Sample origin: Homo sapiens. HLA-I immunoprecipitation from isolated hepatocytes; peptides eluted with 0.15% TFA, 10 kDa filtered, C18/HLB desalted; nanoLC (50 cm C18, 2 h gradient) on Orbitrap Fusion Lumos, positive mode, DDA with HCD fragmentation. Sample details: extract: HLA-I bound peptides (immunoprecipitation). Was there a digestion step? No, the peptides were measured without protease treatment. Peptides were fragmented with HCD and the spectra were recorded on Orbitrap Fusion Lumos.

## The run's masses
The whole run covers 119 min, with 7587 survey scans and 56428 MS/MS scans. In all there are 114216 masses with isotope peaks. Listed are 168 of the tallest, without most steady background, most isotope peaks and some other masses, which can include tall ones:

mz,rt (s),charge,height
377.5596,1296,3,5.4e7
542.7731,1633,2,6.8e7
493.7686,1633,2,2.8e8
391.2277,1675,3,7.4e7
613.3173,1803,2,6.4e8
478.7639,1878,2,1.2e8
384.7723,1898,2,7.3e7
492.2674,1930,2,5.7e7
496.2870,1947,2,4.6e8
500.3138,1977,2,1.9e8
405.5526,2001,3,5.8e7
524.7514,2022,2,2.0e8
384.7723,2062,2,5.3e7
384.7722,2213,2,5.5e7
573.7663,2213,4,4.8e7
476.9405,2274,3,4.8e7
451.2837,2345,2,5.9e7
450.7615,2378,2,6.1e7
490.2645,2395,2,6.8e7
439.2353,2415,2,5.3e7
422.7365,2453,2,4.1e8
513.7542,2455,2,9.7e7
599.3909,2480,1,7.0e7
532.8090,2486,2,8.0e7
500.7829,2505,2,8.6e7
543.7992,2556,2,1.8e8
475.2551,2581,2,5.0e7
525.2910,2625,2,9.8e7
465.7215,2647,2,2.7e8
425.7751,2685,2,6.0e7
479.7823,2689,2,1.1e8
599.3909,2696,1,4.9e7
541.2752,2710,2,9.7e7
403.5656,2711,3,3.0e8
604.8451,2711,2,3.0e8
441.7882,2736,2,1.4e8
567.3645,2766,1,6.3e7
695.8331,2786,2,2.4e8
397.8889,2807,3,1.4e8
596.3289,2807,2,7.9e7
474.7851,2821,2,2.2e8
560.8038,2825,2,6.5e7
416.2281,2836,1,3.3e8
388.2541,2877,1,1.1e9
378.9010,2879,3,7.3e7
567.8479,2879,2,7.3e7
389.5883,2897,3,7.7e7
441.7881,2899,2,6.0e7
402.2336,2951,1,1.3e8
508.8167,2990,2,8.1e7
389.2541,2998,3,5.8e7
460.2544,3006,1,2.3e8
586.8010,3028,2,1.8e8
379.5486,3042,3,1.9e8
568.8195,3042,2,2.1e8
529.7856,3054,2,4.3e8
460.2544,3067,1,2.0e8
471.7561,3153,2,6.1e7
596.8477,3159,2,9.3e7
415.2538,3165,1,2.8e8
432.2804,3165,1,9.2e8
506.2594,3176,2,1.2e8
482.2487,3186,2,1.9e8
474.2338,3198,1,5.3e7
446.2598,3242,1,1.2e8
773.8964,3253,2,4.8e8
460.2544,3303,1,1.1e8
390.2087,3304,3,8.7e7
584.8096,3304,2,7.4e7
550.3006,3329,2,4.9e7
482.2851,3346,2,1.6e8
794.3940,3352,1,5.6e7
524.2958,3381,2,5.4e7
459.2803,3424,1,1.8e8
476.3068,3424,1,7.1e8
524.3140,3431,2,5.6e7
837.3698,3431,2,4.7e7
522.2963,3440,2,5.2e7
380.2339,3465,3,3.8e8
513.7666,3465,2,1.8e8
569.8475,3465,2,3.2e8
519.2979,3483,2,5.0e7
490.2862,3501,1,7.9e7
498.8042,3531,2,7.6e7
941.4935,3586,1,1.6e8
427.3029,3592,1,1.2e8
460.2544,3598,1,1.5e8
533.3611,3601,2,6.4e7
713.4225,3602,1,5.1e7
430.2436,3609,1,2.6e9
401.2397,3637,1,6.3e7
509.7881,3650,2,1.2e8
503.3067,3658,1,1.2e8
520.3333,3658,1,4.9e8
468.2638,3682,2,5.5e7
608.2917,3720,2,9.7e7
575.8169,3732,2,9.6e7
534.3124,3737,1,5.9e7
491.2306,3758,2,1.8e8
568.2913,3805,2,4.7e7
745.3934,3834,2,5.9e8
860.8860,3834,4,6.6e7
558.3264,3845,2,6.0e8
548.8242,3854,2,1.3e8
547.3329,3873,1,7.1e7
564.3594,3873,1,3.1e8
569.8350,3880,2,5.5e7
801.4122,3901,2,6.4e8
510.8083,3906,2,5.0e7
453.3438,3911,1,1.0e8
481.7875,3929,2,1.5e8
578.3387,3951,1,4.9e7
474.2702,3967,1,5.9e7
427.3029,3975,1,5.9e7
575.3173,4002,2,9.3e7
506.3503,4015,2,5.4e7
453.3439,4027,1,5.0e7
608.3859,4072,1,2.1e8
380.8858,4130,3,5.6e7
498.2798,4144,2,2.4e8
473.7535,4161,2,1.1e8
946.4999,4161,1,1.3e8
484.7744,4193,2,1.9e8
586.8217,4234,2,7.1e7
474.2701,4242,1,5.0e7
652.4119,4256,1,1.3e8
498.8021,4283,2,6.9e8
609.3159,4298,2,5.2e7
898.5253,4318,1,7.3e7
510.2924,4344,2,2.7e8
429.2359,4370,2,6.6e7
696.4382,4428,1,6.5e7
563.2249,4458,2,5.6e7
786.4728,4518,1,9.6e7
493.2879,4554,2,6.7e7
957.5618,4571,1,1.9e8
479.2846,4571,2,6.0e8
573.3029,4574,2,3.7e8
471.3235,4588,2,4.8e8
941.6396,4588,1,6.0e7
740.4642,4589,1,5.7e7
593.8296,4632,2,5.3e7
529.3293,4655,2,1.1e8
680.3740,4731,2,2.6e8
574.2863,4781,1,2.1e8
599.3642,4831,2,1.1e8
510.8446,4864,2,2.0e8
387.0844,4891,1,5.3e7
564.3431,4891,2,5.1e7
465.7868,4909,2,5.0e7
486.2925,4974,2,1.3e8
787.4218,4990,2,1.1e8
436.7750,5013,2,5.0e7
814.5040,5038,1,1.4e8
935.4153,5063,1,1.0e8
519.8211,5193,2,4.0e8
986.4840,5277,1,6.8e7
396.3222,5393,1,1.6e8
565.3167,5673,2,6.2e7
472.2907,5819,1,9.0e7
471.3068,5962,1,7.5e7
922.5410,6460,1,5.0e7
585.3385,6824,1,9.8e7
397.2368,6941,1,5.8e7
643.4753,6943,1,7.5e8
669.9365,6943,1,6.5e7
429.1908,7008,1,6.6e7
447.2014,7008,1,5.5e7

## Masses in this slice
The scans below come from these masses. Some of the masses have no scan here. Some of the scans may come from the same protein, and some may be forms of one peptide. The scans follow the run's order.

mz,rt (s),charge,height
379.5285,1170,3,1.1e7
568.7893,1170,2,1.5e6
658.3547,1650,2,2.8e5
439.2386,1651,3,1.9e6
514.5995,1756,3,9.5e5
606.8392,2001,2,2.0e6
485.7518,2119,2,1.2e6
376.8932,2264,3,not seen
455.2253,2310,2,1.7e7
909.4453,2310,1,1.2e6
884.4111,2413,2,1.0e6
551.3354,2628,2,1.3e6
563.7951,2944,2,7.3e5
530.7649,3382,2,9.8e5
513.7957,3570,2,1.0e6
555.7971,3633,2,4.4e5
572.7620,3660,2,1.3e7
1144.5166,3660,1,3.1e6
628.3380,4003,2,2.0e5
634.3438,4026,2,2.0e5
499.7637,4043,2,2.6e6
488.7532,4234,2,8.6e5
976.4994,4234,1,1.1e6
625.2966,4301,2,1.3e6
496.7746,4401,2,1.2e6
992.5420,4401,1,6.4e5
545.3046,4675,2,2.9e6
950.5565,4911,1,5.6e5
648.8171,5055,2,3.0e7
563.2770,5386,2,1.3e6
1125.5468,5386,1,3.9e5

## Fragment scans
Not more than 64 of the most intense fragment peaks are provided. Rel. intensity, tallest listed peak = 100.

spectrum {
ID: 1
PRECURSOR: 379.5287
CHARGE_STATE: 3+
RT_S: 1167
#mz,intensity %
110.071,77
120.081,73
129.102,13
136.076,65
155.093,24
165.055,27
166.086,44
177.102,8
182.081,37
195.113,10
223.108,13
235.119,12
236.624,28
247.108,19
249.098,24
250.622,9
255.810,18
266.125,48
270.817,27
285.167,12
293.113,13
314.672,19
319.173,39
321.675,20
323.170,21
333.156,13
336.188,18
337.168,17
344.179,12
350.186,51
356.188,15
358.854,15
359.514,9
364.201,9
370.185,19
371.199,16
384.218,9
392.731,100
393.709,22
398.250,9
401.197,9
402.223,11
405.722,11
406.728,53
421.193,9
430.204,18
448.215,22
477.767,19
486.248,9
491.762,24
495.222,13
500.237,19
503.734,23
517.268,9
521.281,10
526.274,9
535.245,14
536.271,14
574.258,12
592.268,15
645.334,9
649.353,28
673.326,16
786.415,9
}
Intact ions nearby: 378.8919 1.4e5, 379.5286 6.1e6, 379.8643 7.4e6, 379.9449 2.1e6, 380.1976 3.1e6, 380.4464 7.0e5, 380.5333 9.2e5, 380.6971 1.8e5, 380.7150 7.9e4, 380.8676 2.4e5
Match: IQRHNHQGF
Estimated probability: 0.99
Peaks accounted for: 166.09 = y1 +F, 223.11 = y2 +G, 448.22 = y7²⁺, 398.25 = b3 +IQR, 649.35 = b5 +HN, 786.42 = b6 +H, 393.71 = b6²⁺, 486.25 = b8²⁺ +QG, 333.16 = y3-H2O, 503.73 = y8-NH3²⁺, 536.27 = QRHN internal, 110.07 = H immonium, 120.08 = F immonium

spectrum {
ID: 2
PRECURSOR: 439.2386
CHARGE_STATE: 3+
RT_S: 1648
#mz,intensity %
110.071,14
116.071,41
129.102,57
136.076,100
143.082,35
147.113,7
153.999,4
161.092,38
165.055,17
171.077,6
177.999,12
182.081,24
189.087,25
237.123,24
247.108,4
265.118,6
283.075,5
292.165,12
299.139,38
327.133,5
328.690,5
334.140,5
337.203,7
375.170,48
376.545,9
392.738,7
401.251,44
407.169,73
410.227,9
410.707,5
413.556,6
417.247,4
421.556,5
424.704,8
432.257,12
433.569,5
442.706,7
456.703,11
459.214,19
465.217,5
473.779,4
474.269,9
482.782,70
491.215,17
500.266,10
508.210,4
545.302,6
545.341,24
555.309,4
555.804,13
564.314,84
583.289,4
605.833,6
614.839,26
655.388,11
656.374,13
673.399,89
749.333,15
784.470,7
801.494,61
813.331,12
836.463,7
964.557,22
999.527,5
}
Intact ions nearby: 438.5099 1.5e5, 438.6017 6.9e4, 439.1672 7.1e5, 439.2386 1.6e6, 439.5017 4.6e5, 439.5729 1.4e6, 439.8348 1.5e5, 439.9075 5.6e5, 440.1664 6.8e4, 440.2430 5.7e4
Match: STYYKQLREK
Estimated probability: 0.99
Peaks accounted for: 147.11 = y1 +K, 432.26 = y3 +RE, 545.34 = y4 +L, 673.40 = y5 +Q, 337.20 = y5²⁺, 801.49 = y6 +K, 401.25 = y6²⁺, 964.56 = y7 +Y, 482.78 = y7²⁺, 564.31 = y8²⁺ +Y, 376.55 = y8³⁺, 614.84 = y9²⁺ +T, 410.23 = y9³⁺, 189.09 = b2 +ST, 129.10 = y1-H2O, 655.39 = y5-H2O, 656.37 = y5-NH3, 328.69 = y5-NH3²⁺, 784.47 = y6-NH3, 392.74 = y6-NH3²⁺, 473.78 = y7-H2O²⁺, 474.27 = y7-NH3²⁺, 555.31 = y8-H2O²⁺, 555.80 = y8-NH3²⁺, 605.83 = y9-H2O²⁺, 171.08 = b2-H2O, 334.14 = b3-H2O, 161.09 = a2, 237.12 = TY-CO internal, 247.11 = TY-H2O internal, 265.12 = TY internal, 292.17 = YK internal, 299.14 = YY-CO internal, 327.13 = YY internal, 583.29 = YYKQ internal, 136.08 = Y immonium

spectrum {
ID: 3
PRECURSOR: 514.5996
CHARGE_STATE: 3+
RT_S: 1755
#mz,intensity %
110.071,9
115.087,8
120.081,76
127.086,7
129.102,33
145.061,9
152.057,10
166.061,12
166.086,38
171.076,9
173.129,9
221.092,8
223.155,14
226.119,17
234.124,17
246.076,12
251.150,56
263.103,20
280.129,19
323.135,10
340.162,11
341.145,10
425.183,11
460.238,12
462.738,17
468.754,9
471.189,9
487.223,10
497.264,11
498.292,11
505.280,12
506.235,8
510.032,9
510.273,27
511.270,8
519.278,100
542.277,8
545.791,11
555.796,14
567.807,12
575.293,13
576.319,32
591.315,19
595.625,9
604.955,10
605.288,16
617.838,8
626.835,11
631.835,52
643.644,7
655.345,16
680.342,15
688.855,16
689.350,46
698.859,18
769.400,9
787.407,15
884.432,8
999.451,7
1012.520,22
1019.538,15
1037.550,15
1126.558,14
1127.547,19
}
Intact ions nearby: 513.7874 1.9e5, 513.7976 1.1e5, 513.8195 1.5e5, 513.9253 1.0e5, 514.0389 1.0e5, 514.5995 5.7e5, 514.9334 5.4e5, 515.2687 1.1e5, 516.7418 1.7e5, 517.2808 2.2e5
Match: LHKDNRTATPQNF
Estimated probability: 0.99
Peaks accounted for: 166.09 = y1 +F, 280.13 = y2 +N, 251.15 = b2 +LH, 468.75 = b8²⁺, 1037.55 = b9 +T, 519.28 = b9²⁺, 567.81 = b10²⁺ +P, 631.84 = b11²⁺ +Q, 688.86 = b12²⁺ +N, 263.10 = y2-NH3, 460.24 = b8-NH3²⁺, 1019.54 = b9-H2O, 510.27 = b9-H2O²⁺, 680.34 = b12-NH3²⁺, 223.16 = a2, 226.12 = PQ internal, 340.16 = PQN internal, 487.22 = DNRT internal, 110.07 = H immonium, 120.08 = F immonium

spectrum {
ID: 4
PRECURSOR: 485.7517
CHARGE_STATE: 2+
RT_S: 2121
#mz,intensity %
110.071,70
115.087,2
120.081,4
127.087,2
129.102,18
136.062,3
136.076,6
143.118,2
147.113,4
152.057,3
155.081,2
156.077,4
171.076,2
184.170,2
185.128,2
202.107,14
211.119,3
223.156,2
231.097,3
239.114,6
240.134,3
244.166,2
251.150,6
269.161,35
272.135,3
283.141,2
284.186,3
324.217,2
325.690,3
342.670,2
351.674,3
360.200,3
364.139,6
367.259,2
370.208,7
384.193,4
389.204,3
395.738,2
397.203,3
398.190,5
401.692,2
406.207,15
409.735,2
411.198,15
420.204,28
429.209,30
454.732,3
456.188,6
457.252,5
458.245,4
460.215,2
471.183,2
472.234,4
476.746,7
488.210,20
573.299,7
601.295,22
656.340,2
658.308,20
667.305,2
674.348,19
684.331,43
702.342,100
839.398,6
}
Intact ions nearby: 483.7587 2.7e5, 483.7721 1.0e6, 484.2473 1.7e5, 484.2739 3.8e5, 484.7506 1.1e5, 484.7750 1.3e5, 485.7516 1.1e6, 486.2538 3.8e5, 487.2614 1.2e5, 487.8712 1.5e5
Match: RDSEITHL
Estimated probability: 0.95
Peaks accounted for: 269.16 = y2 +HL, 370.21 = y3 +T, 272.14 = b2 +RD, 488.21 = b4 +SE, 601.30 = b5 +I, 702.34 = b6 +T, 351.67 = b6²⁺, 839.40 = b7 +H, 420.20 = b7²⁺, 251.15 = y2-H2O, 471.18 = b4-NH3, 684.33 = b6-H2O, 342.67 = b6-H2O²⁺, 411.20 = b7-H2O²⁺, 460.22 = a4, 573.30 = a5, 674.35 = a6, 476.75 = parent-H2O²⁺, 211.12 = TH-CO internal, 239.11 = TH internal, 110.07 = H immonium

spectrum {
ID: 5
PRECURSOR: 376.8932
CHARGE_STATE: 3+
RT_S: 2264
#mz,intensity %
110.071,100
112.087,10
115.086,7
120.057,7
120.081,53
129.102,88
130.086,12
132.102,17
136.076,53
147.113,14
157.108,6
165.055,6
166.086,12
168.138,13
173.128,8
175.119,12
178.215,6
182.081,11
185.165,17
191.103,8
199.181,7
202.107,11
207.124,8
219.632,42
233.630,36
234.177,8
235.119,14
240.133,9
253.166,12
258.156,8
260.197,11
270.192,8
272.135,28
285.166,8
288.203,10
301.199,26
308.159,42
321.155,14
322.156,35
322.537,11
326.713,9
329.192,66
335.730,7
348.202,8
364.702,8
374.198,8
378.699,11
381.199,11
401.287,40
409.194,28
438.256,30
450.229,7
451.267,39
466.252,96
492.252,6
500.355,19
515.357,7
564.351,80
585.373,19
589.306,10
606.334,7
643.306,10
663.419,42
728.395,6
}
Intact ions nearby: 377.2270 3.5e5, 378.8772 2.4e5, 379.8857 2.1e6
Match: RTAHVILRY
Estimated probability: 0.99
Peaks accounted for: 182.08 = y1 +Y, 451.27 = y3 +LR, 564.35 = y4 +I, 663.42 = y5 +V, 258.16 = b2 +RT, 329.19 = b3 +A, 466.25 = b4 +H, 233.63 = b4²⁺, 321.16 = y2-NH3, 301.20 = a3, 438.26 = a4, 270.19 = LR internal, 110.07 = H immonium, 112.09 = R-NH3 immonium, 136.08 = Y immonium

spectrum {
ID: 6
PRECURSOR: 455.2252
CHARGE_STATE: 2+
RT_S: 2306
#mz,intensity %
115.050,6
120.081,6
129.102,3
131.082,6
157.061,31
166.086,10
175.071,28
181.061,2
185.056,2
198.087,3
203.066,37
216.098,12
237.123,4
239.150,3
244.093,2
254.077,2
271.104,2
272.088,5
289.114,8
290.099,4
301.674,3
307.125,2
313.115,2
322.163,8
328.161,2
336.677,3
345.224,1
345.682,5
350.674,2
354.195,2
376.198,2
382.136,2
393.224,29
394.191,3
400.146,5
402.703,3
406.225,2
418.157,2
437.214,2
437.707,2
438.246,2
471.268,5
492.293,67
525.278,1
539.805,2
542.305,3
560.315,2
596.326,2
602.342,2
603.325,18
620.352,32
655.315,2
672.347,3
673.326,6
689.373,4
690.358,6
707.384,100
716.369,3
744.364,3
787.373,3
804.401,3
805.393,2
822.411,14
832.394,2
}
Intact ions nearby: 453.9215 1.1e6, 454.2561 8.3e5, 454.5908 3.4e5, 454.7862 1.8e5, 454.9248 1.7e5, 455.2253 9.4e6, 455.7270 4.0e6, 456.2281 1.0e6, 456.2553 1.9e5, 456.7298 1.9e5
Match: SDSQVRAF
Estimated probability: 0.99
Peaks accounted for: 166.09 = y1 +F, 237.12 = y2 +A, 393.22 = y3 +R, 492.29 = y4 +V, 620.35 = y5 +Q, 707.38 = y6 +S, 354.20 = y6²⁺, 822.41 = y7 +D, 203.07 = b2 +SD, 290.10 = b3 +S, 418.16 = b4 +Q, 673.33 = b6 +VR, 744.36 = b7 +A, 376.20 = y3-NH3, 603.33 = y5-NH3, 689.37 = y6-H2O, 690.36 = y6-NH3, 345.68 = y6-NH3²⁺, 804.40 = y7-H2O, 402.70 = y7-H2O²⁺, 185.06 = b2-H2O, 272.09 = b3-H2O, 400.15 = b4-H2O, 655.32 = b6-H2O, 328.16 = b6-H2O²⁺, 175.07 = a2, 716.37 = a7, 198.09 = SQ-H2O internal, 216.10 = SQ internal, 471.27 = SQVR internal, 120.08 = F immonium

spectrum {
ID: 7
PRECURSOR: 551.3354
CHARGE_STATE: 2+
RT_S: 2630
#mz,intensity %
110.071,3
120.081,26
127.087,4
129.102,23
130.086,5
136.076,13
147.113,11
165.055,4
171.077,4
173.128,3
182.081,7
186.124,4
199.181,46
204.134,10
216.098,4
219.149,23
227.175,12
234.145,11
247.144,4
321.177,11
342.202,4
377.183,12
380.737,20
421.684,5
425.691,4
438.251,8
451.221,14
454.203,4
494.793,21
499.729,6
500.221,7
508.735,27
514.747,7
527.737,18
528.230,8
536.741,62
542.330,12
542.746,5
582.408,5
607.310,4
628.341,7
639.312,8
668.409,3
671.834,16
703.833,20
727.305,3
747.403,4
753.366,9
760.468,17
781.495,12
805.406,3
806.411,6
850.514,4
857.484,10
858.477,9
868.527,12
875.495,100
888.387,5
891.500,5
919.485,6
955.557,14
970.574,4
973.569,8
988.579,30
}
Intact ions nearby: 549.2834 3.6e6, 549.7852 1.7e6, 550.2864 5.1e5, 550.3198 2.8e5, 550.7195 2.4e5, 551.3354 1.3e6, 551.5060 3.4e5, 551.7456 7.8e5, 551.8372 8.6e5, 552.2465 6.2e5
Match: IIDGRILSSK
Estimated probability: 0.99
Peaks accounted for: 147.11 = y1 +K, 234.15 = y2 +S, 321.18 = y3 +S, 760.47 = y7, 380.74 = y7²⁺, 875.50 = y8 +D, 438.25 = y8²⁺, 988.58 = y9 +I, 494.79 = y9²⁺, 227.18 = b2 +II, 342.20 = b3 +D, 668.41 = b6 +GRI, 781.50 = b7 +L, 868.53 = b8 +S, 955.56 = b9 +S, 129.10 = y1-H2O, 130.09 = y1-NH3, 857.48 = y8-H2O, 970.57 = y9-H2O, 850.51 = b8-H2O, 199.18 = a2, 542.33 = parent-H2O²⁺

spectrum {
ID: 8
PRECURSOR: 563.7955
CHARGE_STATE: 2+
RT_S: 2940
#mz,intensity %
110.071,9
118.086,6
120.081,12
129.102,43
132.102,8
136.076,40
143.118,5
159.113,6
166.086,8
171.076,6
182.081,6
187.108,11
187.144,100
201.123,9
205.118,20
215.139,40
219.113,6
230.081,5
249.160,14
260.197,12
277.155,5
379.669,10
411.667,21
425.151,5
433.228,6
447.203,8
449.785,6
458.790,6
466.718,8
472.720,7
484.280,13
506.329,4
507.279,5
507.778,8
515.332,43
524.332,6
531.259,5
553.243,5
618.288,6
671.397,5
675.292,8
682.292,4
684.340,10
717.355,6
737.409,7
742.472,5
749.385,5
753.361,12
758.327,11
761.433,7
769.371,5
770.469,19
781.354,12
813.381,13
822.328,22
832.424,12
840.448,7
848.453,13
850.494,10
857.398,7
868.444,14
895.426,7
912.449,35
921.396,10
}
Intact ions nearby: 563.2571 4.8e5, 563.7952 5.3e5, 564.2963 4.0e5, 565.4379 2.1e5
Match: TLVEKM[+15.9949]NYI
Estimated probability: 0.99
Peaks accounted for: 132.10 = y1 +I, 684.34 = y5, 813.38 = y6 +E, 912.45 = y7 +V, 215.14 = b2 +TL, 832.42 = b7, 277.16 = y2-H2O, 749.39 = y6-CH4SO, 848.45 = y7-CH4SO, 895.43 = y7-NH3, 187.14 = a2, 425.15 = M[+15.9949]NY internal, 553.24 = KM[+15.9949]NY internal, 136.08 = Y immonium

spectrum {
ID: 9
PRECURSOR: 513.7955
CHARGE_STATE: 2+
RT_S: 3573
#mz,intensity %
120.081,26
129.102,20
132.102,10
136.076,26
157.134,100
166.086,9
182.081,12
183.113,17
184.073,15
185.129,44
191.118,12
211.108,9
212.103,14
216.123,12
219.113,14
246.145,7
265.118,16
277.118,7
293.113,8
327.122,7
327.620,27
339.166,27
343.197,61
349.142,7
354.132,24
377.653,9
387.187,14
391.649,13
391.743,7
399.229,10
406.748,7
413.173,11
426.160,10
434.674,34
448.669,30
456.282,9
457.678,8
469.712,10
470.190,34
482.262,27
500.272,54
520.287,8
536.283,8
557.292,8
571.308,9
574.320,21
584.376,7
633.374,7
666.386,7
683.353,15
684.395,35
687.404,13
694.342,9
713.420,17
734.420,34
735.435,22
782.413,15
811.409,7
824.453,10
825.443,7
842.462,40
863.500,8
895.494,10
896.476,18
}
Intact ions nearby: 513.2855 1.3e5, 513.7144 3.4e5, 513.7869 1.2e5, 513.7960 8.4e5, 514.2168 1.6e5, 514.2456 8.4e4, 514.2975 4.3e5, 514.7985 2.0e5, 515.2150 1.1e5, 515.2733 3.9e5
Match: ALEEKIPNI
Estimated probability: 0.99
Peaks accounted for: 132.10 = y1 +I, 246.15 = y2 +N, 343.20 = y3 +P, 456.28 = y4 +I, 584.38 = y5 +K, 713.42 = y6 +E, 842.46 = y7 +E, 185.13 = b2 +AL, 571.31 = b5 +EEK, 684.40 = b6 +I, 895.49 = b8 +PN, 824.45 = y7-H2O, 825.44 = y7-NH3, 666.39 = b6-H2O, 157.13 = a2, 387.19 = EEK internal, 500.27 = LEEK internal

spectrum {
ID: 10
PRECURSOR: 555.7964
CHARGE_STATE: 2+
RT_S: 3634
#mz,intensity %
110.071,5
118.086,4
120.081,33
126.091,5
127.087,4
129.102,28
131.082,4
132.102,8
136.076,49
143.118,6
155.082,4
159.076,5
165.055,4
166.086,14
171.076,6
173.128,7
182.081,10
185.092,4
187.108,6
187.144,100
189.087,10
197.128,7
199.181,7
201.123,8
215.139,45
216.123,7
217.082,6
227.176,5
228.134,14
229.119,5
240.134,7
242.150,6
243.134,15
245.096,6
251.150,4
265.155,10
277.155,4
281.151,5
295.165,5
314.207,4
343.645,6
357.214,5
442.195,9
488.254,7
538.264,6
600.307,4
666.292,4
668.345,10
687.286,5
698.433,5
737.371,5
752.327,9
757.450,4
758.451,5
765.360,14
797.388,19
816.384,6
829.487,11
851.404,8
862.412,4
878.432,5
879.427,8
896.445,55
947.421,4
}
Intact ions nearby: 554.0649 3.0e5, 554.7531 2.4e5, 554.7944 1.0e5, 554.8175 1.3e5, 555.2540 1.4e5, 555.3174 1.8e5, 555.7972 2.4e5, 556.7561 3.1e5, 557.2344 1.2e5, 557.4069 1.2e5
Relative to scan 8, this peptide measures about 16.00 Da lighter. Recurring here: that scan's b2 and y1. Shifted by that mass: scan 8's y5 to 668.35, y6 to 797.39.
Match: TLVEKMNYI
Estimated probability: 0.98
Peaks accounted for: 132.10 = y1 +I, 295.17 = y2 +Y, 668.35 = y5 +KMN, 797.39 = y6 +E, 215.14 = b2 +TL, 314.21 = b3 +V, 277.16 = y2-H2O, 879.43 = y7-NH3, 197.13 = b2-H2O, 187.14 = a2, 201.12 = VE-CO internal, 229.12 = VE internal, 357.21 = VEK internal, 488.25 = VEKM internal, 136.08 = Y immonium

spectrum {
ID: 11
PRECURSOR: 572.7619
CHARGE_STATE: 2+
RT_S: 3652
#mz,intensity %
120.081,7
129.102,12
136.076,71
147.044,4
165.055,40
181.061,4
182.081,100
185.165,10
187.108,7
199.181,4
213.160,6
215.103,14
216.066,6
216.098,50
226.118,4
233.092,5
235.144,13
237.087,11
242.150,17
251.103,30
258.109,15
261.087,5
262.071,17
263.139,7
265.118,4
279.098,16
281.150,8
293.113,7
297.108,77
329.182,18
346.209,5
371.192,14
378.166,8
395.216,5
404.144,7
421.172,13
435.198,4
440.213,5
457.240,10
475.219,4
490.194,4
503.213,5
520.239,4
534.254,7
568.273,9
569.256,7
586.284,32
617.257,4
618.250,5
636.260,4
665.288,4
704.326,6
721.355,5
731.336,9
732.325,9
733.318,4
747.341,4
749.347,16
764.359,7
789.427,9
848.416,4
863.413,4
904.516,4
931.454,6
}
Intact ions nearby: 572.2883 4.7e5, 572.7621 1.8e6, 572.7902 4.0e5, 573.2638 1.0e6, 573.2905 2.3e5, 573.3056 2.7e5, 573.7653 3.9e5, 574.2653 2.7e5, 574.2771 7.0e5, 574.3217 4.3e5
Match: SQIQEYVDY
Estimated probability: 0.99
Peaks accounted for: 182.08 = y1 +Y, 297.11 = y2 +D, 216.10 = b2 +SQ, 329.18 = b3 +I, 457.24 = b4 +Q, 586.28 = b5 +E, 749.35 = b6 +Y, 848.42 = b7 +V, 279.10 = y2-H2O, 378.17 = y3-H2O, 440.21 = b4-NH3, 568.27 = b5-H2O, 569.26 = b5-NH3, 731.34 = b6-H2O, 732.33 = b6-NH3, 721.36 = a6, 187.11 = VD-CO internal, 215.10 = VD internal, 235.14 = YV-CO internal, 242.15 = QI internal, 258.11 = QE internal, 263.14 = YV internal, 265.12 = EY-CO internal, 293.11 = EY internal, 371.19 = IQE internal, 421.17 = QEY internal, 520.24 = QEYV internal, 534.25 = IQEY internal, 136.08 = Y immonium

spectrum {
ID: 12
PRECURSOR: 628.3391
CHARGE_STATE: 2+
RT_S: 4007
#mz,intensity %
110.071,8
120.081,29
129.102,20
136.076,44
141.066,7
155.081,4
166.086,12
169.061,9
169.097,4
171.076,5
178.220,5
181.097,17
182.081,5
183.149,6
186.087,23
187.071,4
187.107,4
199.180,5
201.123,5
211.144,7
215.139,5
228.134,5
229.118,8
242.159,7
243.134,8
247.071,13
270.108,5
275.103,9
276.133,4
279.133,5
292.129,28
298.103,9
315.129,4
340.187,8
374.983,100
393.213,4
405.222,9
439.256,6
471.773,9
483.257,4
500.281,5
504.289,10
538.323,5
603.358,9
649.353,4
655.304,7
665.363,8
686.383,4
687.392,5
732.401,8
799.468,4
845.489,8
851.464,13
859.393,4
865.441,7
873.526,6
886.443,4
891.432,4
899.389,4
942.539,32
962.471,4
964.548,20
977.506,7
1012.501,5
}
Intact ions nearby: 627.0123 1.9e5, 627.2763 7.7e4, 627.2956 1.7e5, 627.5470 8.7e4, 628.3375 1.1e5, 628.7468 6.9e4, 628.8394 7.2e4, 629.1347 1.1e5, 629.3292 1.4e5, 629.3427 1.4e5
Match: YQISVKGSNLF
Estimated probability: 0.99
Peaks accounted for: 166.09 = y1 +F, 393.21 = y3 +NL, 665.36 = y6 +KGS, 851.46 = y8 +SV, 964.55 = y9 +I, 292.13 = b2 +YQ, 977.51 = b9, 275.10 = b2-NH3, 120.08 = F immonium, 136.08 = Y immonium

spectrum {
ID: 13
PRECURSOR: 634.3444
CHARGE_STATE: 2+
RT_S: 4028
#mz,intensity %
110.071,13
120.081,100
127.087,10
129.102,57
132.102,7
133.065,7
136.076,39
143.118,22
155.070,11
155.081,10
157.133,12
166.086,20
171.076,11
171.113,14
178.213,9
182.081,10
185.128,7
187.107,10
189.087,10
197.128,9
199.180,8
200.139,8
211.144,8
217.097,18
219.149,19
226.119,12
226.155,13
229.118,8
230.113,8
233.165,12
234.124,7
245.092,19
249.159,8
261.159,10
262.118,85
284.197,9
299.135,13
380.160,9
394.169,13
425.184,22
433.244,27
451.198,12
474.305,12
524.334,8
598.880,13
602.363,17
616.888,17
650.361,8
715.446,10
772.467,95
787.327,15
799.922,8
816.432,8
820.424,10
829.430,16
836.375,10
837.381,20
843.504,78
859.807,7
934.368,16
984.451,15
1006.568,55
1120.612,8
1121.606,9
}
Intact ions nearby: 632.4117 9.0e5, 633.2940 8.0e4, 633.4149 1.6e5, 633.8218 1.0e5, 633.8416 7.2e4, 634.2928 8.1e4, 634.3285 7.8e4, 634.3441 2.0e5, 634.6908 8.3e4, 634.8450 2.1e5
Match: FNYAGLQRSVL
Estimated probability: 0.99
Peaks accounted for: 132.10 = y1 +L, 474.31 = y4 +RSV, 602.36 = y5 +Q, 715.45 = y6 +L, 772.47 = y7 +G, 843.50 = y8 +A, 1006.57 = y9 +Y, 1120.61 = y10 +N, 262.12 = b2 +FN, 425.18 = b3 +Y, 245.09 = b2-NH3, 234.12 = a2, 143.12 = GL-CO internal, 171.11 = GL internal, 187.11 = SV internal, 120.08 = F immonium, 136.08 = Y immonium, 1121.61 = y10 iso1

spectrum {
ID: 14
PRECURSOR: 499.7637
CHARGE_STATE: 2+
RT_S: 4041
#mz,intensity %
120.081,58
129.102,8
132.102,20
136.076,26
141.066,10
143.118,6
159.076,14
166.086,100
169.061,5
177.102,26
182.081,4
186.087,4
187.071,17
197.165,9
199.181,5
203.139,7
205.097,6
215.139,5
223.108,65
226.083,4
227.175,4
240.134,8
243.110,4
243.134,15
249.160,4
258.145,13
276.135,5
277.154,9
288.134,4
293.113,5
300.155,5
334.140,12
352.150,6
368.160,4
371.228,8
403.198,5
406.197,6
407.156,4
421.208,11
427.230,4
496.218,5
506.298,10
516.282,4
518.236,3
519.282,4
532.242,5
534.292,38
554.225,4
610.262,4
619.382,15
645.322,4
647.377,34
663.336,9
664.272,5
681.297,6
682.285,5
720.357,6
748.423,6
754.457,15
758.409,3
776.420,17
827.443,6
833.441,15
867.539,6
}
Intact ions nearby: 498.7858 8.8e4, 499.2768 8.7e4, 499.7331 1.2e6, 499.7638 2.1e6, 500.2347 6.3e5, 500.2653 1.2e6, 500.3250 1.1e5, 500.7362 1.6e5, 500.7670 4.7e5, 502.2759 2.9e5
Match: KEYIIEGF
Estimated probability: 0.99
Peaks accounted for: 166.09 = y1 +F, 223.11 = y2 +G, 352.15 = y3 +E, 258.15 = b2 +KE, 421.21 = b3 +Y, 534.29 = b4 +I, 647.38 = b5 +I, 776.42 = b6 +E, 833.44 = b7 +G, 205.10 = y2-H2O, 334.14 = y3-H2O, 240.13 = b2-H2O, 403.20 = b3-H2O, 516.28 = b4-H2O, 758.41 = b6-H2O, 506.30 = a4, 619.38 = a5, 748.42 = a6, 159.08 = EG-CO internal, 169.06 = EG-H2O internal, 187.07 = EG internal, 199.18 = II-CO internal, 215.14 = IE-CO internal, 227.18 = II internal, 243.13 = IE internal, 249.16 = YI-CO internal, 277.15 = YI internal, 293.11 = EY internal, 300.16 = IEG internal, 406.20 = EYI internal, 519.28 = EYII internal, 120.08 = F immonium, 136.08 = Y immonium

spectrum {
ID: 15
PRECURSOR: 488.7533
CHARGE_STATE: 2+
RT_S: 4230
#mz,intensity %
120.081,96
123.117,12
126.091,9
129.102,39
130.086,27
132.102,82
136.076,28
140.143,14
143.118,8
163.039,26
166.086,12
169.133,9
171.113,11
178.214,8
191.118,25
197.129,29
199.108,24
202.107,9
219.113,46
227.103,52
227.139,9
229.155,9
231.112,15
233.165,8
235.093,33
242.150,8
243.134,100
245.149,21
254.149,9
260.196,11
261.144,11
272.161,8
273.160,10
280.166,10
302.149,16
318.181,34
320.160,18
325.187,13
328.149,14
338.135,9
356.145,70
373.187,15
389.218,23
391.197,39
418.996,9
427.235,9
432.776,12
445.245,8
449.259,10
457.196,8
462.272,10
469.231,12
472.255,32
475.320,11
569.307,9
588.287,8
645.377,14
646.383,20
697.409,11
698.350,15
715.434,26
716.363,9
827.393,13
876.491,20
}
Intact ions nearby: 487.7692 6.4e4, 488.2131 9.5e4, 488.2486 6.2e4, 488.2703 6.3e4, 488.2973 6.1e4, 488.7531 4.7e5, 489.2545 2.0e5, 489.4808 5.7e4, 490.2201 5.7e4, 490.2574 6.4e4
Match: FAVATPEEL
Estimated probability: 0.98
Peaks accounted for: 132.10 = y1 +L, 261.14 = y2 +E, 588.29 = y5 +TPE, 219.11 = b2 +FA, 318.18 = b3 +V, 389.22 = b4 +A, 716.36 = b7 +TPE, 243.13 = y2-H2O, 469.23 = y4-H2O, 472.26 = b5-H2O, 569.31 = b6-H2O, 698.35 = b7-H2O, 827.39 = b8-H2O, 191.12 = a2, 242.15 = AVA internal, 254.15 = VAT-H2O internal, 272.16 = VAT internal, 328.15 = TPE internal, 338.14 = PEE-H2O internal, 356.15 = PEE internal, 457.20 = TPEE internal, 120.08 = F immonium

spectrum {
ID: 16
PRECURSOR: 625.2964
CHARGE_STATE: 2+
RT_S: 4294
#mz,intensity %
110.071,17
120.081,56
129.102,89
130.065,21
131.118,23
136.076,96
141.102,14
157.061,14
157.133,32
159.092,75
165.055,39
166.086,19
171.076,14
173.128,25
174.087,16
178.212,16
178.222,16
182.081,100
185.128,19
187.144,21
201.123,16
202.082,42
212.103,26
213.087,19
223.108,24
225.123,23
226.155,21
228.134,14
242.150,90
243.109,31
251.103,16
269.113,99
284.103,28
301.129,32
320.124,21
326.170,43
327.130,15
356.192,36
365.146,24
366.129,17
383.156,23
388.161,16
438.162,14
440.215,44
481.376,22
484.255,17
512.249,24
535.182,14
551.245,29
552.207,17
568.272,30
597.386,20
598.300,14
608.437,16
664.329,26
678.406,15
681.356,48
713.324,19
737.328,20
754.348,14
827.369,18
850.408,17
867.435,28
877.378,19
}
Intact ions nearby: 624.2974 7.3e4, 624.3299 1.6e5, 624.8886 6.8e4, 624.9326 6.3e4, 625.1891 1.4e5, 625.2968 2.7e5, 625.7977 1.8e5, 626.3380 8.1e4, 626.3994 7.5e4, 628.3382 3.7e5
Match: IQNPDLWNSY
Estimated probability: 0.99
Peaks accounted for: 182.08 = y1 +Y, 269.11 = y2 +S, 383.16 = y3 +N, 242.15 = b2 +IQ, 356.19 = b3 +N, 568.27 = b5 +PD, 681.36 = b6 +L, 867.44 = b7 +W, 251.10 = y2-H2O, 365.15 = y3-H2O, 366.13 = y3-NH3, 552.21 = y4-NH3, 877.38 = y7-NH3, 225.12 = b2-NH3, 551.25 = b5-NH3, 664.33 = b6-NH3, 850.41 = b7-NH3, 174.09 = NS-CO internal, 202.08 = NS internal, 212.10 = NP internal, 213.09 = PD internal, 243.11 = QN internal, 301.13 = WN internal, 326.17 = PDL internal, 327.13 = NPD internal, 388.16 = WNS internal, 440.22 = NPDL internal, 512.25 = PDLW internal, 713.32 = PDLWNS internal, 136.08 = Y immonium, 159.09 = W immonium

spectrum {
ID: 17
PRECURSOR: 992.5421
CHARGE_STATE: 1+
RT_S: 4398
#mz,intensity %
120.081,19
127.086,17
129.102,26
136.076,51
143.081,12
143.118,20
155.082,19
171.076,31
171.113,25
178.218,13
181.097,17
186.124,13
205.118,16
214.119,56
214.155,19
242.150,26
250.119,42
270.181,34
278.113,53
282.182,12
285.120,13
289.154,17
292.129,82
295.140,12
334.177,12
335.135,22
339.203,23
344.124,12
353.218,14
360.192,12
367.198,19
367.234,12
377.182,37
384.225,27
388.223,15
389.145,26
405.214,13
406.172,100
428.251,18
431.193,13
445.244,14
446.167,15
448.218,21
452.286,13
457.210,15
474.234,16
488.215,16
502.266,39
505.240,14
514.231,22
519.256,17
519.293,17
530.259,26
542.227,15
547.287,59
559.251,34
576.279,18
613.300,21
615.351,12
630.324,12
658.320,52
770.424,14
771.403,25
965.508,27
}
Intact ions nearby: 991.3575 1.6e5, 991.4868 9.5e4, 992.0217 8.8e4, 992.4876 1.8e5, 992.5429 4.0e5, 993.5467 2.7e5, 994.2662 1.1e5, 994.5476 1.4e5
Match: GLVNYQISV
Estimated probability: 0.98
Peaks accounted for: 205.12 = y2 +SV, 171.11 = b2 +GL, 270.18 = b3 +V, 384.23 = b4 +N, 547.29 = b5 +Y, 428.25 = y4-H2O, 367.20 = b4-NH3, 530.26 = b5-NH3, 658.32 = b6-NH3, 770.42 = b7-H2O, 771.40 = b7-NH3, 143.12 = a2, 519.29 = a5, 377.18 = VNY internal, 405.21 = YQI internal, 406.17 = NYQ internal, 505.24 = VNYQ internal, 519.26 = NYQI internal, 136.08 = Y immonium

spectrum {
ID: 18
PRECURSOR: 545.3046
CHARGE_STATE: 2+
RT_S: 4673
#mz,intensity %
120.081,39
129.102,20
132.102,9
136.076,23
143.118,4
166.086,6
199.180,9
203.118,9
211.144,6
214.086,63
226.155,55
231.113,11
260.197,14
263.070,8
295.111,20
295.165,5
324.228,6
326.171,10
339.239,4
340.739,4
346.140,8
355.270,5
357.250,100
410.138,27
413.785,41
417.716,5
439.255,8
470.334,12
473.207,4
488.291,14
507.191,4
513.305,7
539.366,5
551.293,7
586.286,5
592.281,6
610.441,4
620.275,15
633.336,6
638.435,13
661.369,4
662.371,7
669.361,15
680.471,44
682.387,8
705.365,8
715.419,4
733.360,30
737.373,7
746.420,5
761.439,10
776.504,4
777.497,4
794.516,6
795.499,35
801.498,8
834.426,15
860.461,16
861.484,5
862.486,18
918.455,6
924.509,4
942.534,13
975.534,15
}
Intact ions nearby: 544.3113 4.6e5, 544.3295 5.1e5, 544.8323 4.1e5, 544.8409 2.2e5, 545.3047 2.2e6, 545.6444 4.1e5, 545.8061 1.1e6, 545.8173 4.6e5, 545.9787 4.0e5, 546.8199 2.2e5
Match: FM[+15.9949]DPLLPKL
Estimated probability: 0.99
Peaks accounted for: 132.10 = y1 +L, 260.20 = y2 +K, 357.25 = y3 +P, 470.33 = y4 +L, 680.47 = y6 +PL, 340.74 = y6²⁺, 795.50 = y7 +D, 942.53 = y8 +M[+15.9949], 295.11 = b2 +FM[+15.9949], 410.14 = b3 +D, 507.19 = b4 +P, 620.28 = b5 +L, 733.36 = b6 +L, 339.24 = y3-H2O, 231.11 = b2-CH4SO, 346.14 = b3-CH4SO, 669.36 = b6-CH4SO, 592.28 = a5, 705.37 = a6, 513.31 = parent-CH4SO²⁺, 211.14 = PL internal, 226.16 = PK internal, 263.07 = M[+15.9949]D internal, 324.23 = PLL internal, 326.17 = DPL internal, 439.26 = DPLL internal, 473.21 = M[+15.9949]DPL internal, 120.08 = F immonium

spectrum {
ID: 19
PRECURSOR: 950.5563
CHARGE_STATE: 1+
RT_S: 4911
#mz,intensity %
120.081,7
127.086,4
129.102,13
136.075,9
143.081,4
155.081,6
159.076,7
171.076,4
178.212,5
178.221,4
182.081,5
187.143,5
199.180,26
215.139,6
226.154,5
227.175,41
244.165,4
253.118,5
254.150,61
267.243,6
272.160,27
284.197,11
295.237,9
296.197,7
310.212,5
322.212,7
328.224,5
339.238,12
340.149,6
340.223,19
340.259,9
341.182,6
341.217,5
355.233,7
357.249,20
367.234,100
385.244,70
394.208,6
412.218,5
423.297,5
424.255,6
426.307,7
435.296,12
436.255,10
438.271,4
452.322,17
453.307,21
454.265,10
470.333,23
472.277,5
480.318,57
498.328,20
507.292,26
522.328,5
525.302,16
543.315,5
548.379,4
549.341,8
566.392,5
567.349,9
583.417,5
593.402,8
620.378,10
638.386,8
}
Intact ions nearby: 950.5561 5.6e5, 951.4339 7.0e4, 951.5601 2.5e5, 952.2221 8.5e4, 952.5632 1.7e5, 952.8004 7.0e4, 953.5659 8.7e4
Match: LLGTIISAY
Estimated probability: 0.80
Other candidates: LLTGLISFS (0.10); LGITLLSAY (0.05)
More than one peptide fits the precursor and some of the fragments.
Peaks accounted for under the best match: 182.08 = y1 +Y, 253.12 = y2 +A, 340.15 = y3 +S, 227.18 = b2 +LL, 284.20 = b3 +G, 385.24 = b4 +T, 498.33 = b5 +I, 367.23 = b4-H2O, 480.32 = b5-H2O, 593.40 = b6-H2O, 199.18 = a2, 357.25 = a4, 470.33 = a5, 159.08 = GT internal, 187.14 = TI-CO internal, 215.14 = TI internal, 254.15 = LGT-H2O internal, 272.16 = LGT internal, 310.21 = TII-H2O internal, 328.22 = TII internal, 136.08 = Y immonium

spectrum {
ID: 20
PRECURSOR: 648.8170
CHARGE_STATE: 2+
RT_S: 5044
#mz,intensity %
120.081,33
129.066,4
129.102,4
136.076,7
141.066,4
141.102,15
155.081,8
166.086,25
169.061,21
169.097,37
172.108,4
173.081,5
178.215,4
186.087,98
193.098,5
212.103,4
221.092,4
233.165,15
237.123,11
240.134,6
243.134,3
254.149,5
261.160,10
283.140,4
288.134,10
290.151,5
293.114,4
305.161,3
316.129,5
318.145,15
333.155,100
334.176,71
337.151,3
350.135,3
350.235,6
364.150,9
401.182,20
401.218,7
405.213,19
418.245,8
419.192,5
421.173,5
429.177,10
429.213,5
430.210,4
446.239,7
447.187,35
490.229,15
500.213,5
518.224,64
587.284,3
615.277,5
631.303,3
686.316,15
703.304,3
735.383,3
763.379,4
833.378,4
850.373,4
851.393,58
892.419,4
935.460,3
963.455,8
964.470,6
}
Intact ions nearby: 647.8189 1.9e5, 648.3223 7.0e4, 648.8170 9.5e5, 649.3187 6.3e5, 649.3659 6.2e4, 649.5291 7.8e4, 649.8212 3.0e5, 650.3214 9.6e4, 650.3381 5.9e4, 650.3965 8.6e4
Match: GQFLPGYEAPAF
Estimated probability: 0.99
Peaks accounted for: 166.09 = y1 +F, 237.12 = y2 +A, 334.18 = y3 +P, 405.21 = y4 +A, 851.39 = y8, 964.47 = y9 +L, 186.09 = b2 +GQ, 333.16 = b3 +F, 446.24 = b4 +L, 763.38 = b7 +PGY, 892.42 = b8 +E, 963.46 = b9 +A, 833.38 = y8-H2O, 169.06 = b2-NH3, 316.13 = b3-NH3, 429.21 = b4-NH3, 305.16 = a3, 418.25 = a4, 735.38 = a7, 935.46 = a9, 141.10 = AP-CO internal, 155.08 = PG internal, 169.10 = AP internal, 193.10 = GY-CO internal, 221.09 = GY internal, 233.17 = FL-CO internal, 240.13 = APA internal, 261.16 = FL internal, 293.11 = YE internal, 318.15 = PGY internal, 350.14 = GYE internal, 364.15 = YEA internal, 421.17 = GYEA internal, 447.19 = PGYE internal, 518.22 = PGYEA internal, 615.28 = PGYEAP internal, 120.08 = F immonium, 136.08 = Y immonium

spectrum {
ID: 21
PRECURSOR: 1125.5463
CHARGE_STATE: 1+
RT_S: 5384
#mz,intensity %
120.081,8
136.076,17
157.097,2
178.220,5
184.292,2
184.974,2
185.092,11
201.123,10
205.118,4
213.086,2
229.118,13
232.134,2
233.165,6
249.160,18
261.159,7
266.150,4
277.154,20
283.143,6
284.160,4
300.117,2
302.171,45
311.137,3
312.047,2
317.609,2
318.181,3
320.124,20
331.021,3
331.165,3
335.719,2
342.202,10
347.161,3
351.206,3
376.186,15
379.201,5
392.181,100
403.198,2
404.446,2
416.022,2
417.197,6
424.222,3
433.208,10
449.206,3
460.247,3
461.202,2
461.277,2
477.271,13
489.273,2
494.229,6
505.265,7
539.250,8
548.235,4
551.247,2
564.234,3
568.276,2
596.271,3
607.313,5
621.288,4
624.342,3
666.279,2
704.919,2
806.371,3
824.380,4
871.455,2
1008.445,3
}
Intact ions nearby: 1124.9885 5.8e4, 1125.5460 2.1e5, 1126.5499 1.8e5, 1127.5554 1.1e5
Match: YLDLFGDPSV
Estimated probability: 0.99
Peaks accounted for: 205.12 = y2 +SV, 302.17 = y3 +P, 417.20 = y4 +D, 621.29 = y6 +FG, 277.15 = b2 +YL, 392.18 = b3 +D, 505.27 = b4 +L, 824.38 = b7 +FGD, 284.16 = y3-H2O, 806.37 = b7-H2O, 249.16 = a2, 477.27 = a4, 157.10 = PS-CO internal, 185.09 = PS internal, 201.12 = LD-CO internal, 213.09 = DP internal, 229.12 = LD internal, 233.17 = LF-CO internal, 261.16 = LF internal, 300.12 = DPS internal, 318.18 = LFG internal, 320.12 = FGD internal, 342.20 = LDL internal, 376.19 = DLF internal, 433.21 = DLFG internal, 489.27 = LDLF internal, 120.08 = F immonium, 136.08 = Y immonium

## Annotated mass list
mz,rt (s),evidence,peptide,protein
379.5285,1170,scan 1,IQRHNHQGF,HPD
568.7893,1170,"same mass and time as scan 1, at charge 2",IQRHNHQGF,HPD
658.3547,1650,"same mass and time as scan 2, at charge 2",STYYKQLREK,HPD
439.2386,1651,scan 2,STYYKQLREK,HPD
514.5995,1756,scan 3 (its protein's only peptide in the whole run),LHKDNRTATPQNF,ACSM3 (rests on one peptide)
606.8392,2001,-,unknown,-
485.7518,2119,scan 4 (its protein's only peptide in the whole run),RDSEITHL,WHR1 (rests on one peptide)
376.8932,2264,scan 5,RTAHVILRY,AMFR
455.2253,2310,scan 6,SDSQVRAF,STAG2 (or a close relative)
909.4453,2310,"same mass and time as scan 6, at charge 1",SDSQVRAF,STAG2 (or a close relative)
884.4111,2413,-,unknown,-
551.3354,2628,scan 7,IIDGRILSSK,TNS3
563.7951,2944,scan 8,TLVEKM[+15.9949]NYI,HPD
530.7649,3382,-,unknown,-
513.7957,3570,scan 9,ALEEKIPNI,GSTA4
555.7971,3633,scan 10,TLVEKMNYI,HPD
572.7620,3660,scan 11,SQIQEYVDY,HPD
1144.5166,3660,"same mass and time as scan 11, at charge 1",SQIQEYVDY,HPD
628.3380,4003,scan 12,YQISVKGSNLF,GUSB
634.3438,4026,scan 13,FNYAGLQRSVL,GUSB
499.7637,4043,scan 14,KEYIIEGF,PTGR1
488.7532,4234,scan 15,FAVATPEEL,AMFR
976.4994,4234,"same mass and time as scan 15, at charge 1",FAVATPEEL,AMFR
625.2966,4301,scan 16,IQNPDLWNSY,PARP14
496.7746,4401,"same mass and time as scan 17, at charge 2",GLVNYQISV,GUSB
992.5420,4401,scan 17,GLVNYQISV,GUSB
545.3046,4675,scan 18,FM[+15.9949]DPLLPKL,HPD
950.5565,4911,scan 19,LLGTIISAY (uncertain),"AMFR, if the peptide is right"
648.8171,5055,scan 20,GQFLPGYEAPAF,HPD
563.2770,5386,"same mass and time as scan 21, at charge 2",YLDLFGDPSV,FDPS
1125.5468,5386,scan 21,YLDLFGDPSV,FDPS

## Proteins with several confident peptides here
- Scans 1, 2, 8, 10, 11, 18 and 20: 6 peptides of 4-hydroxyphenylpyruvate dioxygenase (HPD, P32754). These scans cover residues 145-173, 250-258, 293-302 and 351-359 of its 393 residues.
- Scans 5 and 15: 2 peptides of E3 ubiquitin-protein ligase AMFR (AMFR, Q9UKV5). These scans cover residues 229-237 and 326-334 of its 643 residues. Scan 19 may belong here too.
- Scans 12, 13 and 17: 3 peptides of Beta-glucuronidase (GUSB, P08236). These scans cover residues 209-219 and 242-256 of its 651 residues.